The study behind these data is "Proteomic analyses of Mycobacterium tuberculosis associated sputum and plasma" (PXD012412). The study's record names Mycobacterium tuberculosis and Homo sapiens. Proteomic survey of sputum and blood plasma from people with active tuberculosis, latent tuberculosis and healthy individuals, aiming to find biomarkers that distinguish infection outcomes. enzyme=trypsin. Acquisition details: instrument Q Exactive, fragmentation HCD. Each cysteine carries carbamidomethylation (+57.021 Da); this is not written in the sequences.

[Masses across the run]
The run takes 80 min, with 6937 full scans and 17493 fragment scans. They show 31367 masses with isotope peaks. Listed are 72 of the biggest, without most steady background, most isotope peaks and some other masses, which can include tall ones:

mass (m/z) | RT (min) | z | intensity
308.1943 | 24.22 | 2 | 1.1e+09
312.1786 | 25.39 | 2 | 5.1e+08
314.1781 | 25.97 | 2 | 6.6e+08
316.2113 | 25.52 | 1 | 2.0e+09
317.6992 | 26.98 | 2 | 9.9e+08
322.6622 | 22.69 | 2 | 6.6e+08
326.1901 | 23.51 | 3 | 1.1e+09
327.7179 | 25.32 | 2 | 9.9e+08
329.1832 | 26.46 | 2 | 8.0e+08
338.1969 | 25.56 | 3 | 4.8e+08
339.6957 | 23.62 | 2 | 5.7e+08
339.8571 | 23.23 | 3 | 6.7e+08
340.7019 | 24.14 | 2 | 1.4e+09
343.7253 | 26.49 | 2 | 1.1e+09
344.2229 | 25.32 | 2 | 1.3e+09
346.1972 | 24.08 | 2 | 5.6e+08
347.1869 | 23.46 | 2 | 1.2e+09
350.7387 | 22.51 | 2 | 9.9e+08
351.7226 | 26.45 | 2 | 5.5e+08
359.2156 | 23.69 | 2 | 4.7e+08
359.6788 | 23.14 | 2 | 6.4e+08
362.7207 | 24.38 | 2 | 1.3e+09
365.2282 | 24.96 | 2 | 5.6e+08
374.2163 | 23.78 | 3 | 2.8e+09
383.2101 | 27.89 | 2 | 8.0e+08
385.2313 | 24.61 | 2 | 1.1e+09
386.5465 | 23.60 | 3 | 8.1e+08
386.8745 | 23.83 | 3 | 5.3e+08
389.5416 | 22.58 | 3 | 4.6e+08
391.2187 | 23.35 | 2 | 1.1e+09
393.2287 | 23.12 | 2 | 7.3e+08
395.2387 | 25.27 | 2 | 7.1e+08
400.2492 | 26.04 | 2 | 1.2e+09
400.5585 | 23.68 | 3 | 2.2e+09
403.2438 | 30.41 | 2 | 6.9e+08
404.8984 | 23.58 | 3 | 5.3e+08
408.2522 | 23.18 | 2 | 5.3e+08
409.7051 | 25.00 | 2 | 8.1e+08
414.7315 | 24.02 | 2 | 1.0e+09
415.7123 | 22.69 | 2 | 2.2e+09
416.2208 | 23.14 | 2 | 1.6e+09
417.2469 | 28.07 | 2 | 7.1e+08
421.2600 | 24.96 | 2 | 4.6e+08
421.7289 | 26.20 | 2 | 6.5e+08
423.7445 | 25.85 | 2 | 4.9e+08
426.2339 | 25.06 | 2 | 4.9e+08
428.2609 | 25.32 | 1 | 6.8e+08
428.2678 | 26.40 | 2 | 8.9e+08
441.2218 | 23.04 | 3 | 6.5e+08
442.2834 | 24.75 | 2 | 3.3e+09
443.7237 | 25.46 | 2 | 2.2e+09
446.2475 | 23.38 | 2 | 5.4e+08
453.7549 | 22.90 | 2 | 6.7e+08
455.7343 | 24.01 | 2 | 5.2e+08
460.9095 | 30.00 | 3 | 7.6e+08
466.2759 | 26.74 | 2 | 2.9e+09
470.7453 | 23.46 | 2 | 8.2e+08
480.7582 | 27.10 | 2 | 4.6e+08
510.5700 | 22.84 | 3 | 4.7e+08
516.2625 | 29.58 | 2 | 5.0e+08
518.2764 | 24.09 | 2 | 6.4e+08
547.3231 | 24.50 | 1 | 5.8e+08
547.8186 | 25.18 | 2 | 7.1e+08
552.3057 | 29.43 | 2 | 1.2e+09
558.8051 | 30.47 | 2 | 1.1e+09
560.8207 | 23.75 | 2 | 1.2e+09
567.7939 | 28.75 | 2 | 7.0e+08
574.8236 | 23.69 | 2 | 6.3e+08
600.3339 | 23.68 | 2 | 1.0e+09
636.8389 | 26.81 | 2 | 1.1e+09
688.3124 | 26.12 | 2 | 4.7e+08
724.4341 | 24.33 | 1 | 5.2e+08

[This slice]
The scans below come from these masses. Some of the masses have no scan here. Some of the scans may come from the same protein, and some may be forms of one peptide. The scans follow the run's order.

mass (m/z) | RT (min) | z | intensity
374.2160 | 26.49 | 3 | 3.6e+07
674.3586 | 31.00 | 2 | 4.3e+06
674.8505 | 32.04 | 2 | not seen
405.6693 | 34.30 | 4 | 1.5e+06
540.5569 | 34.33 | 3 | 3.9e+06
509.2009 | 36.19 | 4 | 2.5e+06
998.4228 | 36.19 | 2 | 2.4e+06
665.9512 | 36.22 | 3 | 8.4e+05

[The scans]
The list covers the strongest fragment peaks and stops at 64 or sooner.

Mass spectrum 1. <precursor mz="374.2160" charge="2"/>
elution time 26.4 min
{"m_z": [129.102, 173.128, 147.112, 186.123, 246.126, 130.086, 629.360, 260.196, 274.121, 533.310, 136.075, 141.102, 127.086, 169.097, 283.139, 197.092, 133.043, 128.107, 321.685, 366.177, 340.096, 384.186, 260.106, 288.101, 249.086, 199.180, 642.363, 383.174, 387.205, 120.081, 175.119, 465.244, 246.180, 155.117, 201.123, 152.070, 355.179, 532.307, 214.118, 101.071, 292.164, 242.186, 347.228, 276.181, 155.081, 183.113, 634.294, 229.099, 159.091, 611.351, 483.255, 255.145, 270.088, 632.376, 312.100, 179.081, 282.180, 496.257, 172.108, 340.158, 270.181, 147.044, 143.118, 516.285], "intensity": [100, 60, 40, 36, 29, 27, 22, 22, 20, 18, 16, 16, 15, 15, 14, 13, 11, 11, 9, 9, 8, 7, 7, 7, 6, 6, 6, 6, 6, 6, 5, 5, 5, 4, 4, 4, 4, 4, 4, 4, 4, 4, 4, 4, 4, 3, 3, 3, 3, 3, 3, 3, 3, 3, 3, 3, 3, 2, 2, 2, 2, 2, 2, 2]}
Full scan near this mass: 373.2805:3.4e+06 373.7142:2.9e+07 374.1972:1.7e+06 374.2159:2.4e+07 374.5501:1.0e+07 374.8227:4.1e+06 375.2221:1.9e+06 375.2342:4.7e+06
Peptide matches:
* NAPGFLK with an M+1 precursor	90%
Source protein: Sorbin and SH3 domain-containing protein 2 (SORBS2, O94875)
Explained peaks: 120.081 (immonium F) | 129.102 (y1-H2O) | 130.086 (y1-NH3) | 147.112 (y1) | 242.186 (y2-H2O) | 255.145 (a3) | 260.196 (y2) | 283.139 (b3) | 340.158 (b4) | 632.376 (y6)

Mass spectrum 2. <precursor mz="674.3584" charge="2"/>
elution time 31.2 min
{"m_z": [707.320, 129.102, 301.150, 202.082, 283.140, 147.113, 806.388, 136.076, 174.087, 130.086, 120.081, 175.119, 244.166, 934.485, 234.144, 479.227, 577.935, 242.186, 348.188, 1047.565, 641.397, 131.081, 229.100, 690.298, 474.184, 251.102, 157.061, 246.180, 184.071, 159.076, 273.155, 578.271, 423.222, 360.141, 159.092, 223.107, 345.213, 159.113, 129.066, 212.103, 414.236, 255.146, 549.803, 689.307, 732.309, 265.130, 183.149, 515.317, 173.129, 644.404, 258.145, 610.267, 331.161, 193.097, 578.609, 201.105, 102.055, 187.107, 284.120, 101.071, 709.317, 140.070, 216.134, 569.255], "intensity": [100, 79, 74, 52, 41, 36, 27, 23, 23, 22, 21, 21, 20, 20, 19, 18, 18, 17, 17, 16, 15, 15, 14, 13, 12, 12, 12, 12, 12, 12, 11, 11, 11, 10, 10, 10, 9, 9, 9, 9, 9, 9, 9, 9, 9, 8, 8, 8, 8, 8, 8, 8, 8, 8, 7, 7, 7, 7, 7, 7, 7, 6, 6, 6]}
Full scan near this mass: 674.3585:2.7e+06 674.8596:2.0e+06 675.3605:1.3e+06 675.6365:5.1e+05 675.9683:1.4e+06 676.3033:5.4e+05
Peptide matches:
* NSVIKVPMMNSK	99%
Source protein: Plasma protease C1 inhibitor (SERPING1, P05155)
Explained peaks: 129.102 (y1-H2O) | 130.086 (y1-NH3) | 147.113 (y1) | 159.113 (SV-CO internal) | 174.087 (a2) | 184.071 (b2-H2O) | 187.107 (SV internal) | 201.105 (PM-CO internal) | 202.082 (b2) | 216.134 (y2-H2O) | 229.100 (PM internal) | 234.144 (y2) | 242.186 (IK internal) | 273.155 (a3) | 283.140 (b3-H2O) | 301.150 (b3) | 331.161 (y3-NH3) | 348.188 (y3) | 360.141 (PMM internal) | 414.236 (b4) | 474.184 (PMMN internal) | 479.227 (y4) | 610.267 (y5) | 641.397 (b6) | 689.307 (y6-H2O) | 690.298 (y6-NH3) | 707.320 (y6) | 806.388 (y7) | 934.485 (y8) | 1047.565 (y9)

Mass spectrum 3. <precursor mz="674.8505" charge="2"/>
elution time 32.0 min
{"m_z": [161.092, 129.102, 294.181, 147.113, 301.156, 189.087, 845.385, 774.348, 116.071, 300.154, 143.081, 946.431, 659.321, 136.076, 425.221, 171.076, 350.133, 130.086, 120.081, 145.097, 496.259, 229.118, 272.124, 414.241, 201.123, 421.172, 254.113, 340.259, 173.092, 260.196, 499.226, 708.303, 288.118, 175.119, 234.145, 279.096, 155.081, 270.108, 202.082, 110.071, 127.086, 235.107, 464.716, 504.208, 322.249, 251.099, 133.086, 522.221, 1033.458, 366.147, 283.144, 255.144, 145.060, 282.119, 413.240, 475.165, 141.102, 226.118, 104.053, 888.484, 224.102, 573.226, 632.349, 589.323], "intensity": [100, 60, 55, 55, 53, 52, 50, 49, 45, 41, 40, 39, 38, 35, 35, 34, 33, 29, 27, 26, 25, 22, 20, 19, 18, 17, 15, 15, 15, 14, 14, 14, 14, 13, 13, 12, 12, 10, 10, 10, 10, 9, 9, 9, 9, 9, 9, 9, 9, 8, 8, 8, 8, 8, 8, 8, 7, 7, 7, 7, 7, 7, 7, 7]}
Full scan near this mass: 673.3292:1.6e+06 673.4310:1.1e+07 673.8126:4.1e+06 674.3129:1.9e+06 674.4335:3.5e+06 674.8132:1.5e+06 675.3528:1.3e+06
Peptide matches:
* NSVIKVPMMN(+0.98)SK	45%
Source protein: Plasma protease C1 inhibitor (SERPING1, P05155), if the peptide is right
Explained peaks: 104.053 (immonium M) | 129.102 (y1-H2O) | 130.086 (y1-NH3) | 147.113 (y1) | 202.082 (b2) | 234.145 (y2) | 708.303 (y6)

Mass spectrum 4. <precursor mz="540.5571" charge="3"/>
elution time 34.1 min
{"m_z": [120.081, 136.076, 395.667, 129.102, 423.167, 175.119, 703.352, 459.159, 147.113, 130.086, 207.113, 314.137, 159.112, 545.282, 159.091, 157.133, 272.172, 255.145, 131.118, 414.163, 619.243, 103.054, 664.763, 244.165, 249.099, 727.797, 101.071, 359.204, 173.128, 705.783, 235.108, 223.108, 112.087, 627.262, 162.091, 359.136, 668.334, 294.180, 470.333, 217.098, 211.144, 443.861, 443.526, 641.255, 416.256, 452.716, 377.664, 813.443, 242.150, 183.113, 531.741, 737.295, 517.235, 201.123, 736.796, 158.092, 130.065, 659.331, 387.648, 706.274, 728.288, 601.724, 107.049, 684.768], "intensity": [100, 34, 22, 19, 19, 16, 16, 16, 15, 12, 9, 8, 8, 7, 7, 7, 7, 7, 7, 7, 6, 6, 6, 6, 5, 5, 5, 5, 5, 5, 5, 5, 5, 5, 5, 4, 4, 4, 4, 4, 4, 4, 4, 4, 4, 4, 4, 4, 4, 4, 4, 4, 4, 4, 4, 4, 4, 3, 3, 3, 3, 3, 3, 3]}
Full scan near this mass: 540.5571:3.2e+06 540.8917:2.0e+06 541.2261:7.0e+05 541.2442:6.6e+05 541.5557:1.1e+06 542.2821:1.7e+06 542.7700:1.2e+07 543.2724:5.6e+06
Peptide matches:
* FSAICQGDGTWSPR + a calcium ion in place of two protons (+37.947 Da) (site open)	90%
Source protein: C4b-binding protein alpha chain (C4BPA, P04003)
Explained peaks: 101.071 (immonium Q) | 112.087 (immonium R-NH3) | 120.081 (immonium F) | 158.092 (y1-NH3) | 159.091 (immonium W) | 175.119 (y1) | 207.113 (a2) | 217.098 (b2-H2O) | 235.108 (b2) | 255.145 (y2-NH3) | 272.172 (y2) | 359.204 (y3) | 545.282 (y4) | 684.768 (y12-NH3++) | 703.352 (y6) | 727.797 (y13-H2O++) | 728.288 (y13-NH3++) | 736.796 (y13++) | 737.295 (y13++ M+1)

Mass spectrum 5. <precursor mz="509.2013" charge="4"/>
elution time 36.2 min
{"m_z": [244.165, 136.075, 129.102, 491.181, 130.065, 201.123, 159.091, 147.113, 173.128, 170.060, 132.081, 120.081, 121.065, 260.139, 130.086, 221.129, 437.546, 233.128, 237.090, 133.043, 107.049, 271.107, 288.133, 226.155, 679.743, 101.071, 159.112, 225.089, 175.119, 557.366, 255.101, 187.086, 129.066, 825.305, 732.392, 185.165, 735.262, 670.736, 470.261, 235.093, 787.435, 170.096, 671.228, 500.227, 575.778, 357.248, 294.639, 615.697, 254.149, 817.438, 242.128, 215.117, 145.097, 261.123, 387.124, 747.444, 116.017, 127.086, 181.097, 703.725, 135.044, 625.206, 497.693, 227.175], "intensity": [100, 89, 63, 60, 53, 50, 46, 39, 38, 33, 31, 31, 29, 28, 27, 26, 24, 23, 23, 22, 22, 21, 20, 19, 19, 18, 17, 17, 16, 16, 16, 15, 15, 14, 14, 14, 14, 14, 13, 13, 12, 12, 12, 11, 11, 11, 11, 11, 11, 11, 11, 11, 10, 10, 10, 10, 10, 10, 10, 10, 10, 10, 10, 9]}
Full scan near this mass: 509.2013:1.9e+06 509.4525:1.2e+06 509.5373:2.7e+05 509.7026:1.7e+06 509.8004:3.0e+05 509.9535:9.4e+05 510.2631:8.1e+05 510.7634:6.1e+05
Peptide matches:
* WTPYQGCEALCCPEPK, carrying a calcium ion in place of two protons (+37.947 Da) at an undetermined site	40%
Source protein: C4b-binding protein alpha chain (C4BPA, P04003), if the peptide is right
Explained peaks: 101.071 (immonium Q) | 129.102 (y1-H2O) | 130.086 (y1-NH3) | 133.043 (immonium C(cam)) | 136.075 (immonium Y) | 147.113 (y1) | 159.091 (immonium W) | 226.155 (y2-H2O) | 244.165 (y2) | 260.139 (a2) | 288.133 (b2) | 470.261 (y4) | 670.736 (y11-H2O++) | 671.228 (y11-NH3++) | 679.743 (y11++) | 735.262 (y12-NH3++) | 825.305 (y13++)

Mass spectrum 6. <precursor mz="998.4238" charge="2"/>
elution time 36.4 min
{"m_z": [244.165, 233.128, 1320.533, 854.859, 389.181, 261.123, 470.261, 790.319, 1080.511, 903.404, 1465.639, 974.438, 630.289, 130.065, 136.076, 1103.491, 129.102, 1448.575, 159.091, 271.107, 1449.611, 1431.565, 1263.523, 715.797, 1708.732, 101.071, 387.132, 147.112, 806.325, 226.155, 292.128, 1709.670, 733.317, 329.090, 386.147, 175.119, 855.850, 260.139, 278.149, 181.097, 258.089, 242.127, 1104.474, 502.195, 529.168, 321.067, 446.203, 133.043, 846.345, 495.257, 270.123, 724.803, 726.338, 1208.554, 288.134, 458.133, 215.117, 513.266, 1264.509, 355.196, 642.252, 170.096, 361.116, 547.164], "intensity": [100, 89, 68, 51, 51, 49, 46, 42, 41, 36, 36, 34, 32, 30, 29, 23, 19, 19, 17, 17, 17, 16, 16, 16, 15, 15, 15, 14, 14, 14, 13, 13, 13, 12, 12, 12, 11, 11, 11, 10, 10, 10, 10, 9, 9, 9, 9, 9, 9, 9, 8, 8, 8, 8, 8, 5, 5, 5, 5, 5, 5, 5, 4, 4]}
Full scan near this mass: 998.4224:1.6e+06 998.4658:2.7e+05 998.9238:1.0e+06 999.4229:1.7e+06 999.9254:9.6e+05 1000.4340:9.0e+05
Peptide matches:
* WTPYQGCEALCCPEPK	99%
Source protein: C4b-binding protein alpha chain (C4BPA, P04003)
Explained peaks: 101.071 (immonium Q) | 129.102 (y1-H2O) | 133.043 (immonium C(cam)) | 136.076 (immonium Y) | 147.112 (y1) | 159.091 (immonium W) | 226.155 (y2-H2O) | 233.128 (PY-CO internal) | 244.165 (y2) | 258.089 (CP internal) | 260.139 (a2) | 261.123 (PY internal) | 270.123 (b2-H2O) | 288.134 (b2) | 292.128 (YQ internal) | 321.067 (CC internal) | 355.196 (y3-H2O) | 361.116 (CEA internal) | 387.132 (CPE internal) | 389.181 (PYQ internal) | 446.203 (PYQG internal) | 470.261 (y4) | 547.164 (CCPE internal) | 630.289 (y5) | 715.797 (y12-H2O++) | 724.803 (y12++) | 733.317 (b6) | 790.319 (y6) | 806.325 (y13++) | 846.345 (y14-NH3++) | 854.859 (y14++) | 903.404 (y7) | 974.438 (y8) | 1103.491 (y9) | 1263.523 (y10) | 1320.533 (y11) | 1431.565 (y12-NH3) | 1448.575 (y12) | 1708.732 (y14)

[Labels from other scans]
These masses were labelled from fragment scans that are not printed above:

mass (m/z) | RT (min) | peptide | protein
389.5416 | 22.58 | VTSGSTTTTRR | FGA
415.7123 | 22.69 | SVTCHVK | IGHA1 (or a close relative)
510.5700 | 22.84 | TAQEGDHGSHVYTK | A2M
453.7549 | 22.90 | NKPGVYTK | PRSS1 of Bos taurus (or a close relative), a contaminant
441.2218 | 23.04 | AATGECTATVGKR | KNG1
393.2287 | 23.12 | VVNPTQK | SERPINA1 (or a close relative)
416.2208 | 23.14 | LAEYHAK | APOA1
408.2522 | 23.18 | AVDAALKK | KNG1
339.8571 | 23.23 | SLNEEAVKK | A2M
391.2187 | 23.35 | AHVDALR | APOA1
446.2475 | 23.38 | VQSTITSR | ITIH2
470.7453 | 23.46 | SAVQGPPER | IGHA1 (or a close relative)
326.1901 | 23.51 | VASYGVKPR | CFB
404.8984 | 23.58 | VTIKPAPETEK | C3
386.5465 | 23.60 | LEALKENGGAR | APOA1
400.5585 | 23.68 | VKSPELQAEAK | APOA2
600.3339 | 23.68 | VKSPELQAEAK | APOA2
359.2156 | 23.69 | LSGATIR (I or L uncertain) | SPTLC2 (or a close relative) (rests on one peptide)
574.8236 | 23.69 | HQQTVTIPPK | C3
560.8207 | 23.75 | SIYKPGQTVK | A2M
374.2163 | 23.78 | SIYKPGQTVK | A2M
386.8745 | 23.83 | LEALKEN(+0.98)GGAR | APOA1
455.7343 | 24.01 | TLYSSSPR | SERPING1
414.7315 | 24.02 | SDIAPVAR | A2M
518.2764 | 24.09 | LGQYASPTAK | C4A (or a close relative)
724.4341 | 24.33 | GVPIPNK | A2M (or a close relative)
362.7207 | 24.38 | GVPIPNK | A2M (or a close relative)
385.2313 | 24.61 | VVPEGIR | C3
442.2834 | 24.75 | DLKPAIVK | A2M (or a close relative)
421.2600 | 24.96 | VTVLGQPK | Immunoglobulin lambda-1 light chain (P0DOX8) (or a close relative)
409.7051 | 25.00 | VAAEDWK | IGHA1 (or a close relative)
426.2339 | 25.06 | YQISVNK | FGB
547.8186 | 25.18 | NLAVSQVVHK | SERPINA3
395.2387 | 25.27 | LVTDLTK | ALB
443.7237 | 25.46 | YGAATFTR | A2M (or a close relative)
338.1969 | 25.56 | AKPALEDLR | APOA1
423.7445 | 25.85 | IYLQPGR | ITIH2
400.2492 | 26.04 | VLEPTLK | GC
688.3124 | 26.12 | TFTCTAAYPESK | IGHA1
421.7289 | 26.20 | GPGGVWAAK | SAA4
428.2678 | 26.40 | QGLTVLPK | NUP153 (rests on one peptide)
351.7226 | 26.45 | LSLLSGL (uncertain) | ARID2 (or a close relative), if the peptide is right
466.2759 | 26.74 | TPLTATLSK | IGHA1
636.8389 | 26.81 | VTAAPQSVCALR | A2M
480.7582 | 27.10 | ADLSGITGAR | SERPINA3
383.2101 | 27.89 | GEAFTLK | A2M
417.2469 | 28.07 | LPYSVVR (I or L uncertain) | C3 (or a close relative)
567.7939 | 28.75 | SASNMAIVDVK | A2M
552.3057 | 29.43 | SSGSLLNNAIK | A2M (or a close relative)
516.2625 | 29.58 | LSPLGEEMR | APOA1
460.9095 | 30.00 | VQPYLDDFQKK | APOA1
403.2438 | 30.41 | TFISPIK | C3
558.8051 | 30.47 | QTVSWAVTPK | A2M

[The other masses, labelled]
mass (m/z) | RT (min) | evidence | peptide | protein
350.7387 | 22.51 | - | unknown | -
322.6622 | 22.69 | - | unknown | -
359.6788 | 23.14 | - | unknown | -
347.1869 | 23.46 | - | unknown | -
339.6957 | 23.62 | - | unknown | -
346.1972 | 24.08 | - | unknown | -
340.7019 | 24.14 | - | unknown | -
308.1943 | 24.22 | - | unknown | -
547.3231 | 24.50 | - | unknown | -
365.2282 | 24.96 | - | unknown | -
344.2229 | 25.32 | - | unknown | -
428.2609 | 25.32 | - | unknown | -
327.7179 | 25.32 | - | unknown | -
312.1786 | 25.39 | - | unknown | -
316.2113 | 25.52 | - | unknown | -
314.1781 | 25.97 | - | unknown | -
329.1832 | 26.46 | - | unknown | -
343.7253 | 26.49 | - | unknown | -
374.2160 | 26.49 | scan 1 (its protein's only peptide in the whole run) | NAPGFLK with an M+1 precursor | SORBS2 (rests on one peptide)
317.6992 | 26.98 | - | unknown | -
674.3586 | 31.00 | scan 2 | NSVIKVPMMNSK | SERPING1
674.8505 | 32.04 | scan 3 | NSVIKVPMMN(+0.98)SK (only a guess) | SERPING1, if the peptide is right
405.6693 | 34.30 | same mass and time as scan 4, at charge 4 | FSAICQGDGTWSPR, carrying a calcium ion in place of two protons (+37.947 Da) at an undetermined site | C4BPA
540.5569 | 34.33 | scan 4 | FSAICQGDGTWSPR with a calcium ion in place of two protons (+37.947 Da) (unlocalised) | C4BPA
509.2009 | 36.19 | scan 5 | WTPYQGCEALCCPEPK with a calcium ion in place of two protons (+37.947 Da) (unlocalised) (only a guess) | C4BPA, if the peptide is right
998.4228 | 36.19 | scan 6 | WTPYQGCEALCCPEPK | C4BPA
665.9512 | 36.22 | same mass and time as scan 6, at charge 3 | WTPYQGCEALCCPEPK | C4BPA

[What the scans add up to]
- Scans 4 and 6: 2 peptides of C4b-binding protein alpha chain (C4BPA, P04003). These scans cover residues 354-369 and 405-418 of its 597 residues. Scan 5 may belong here too.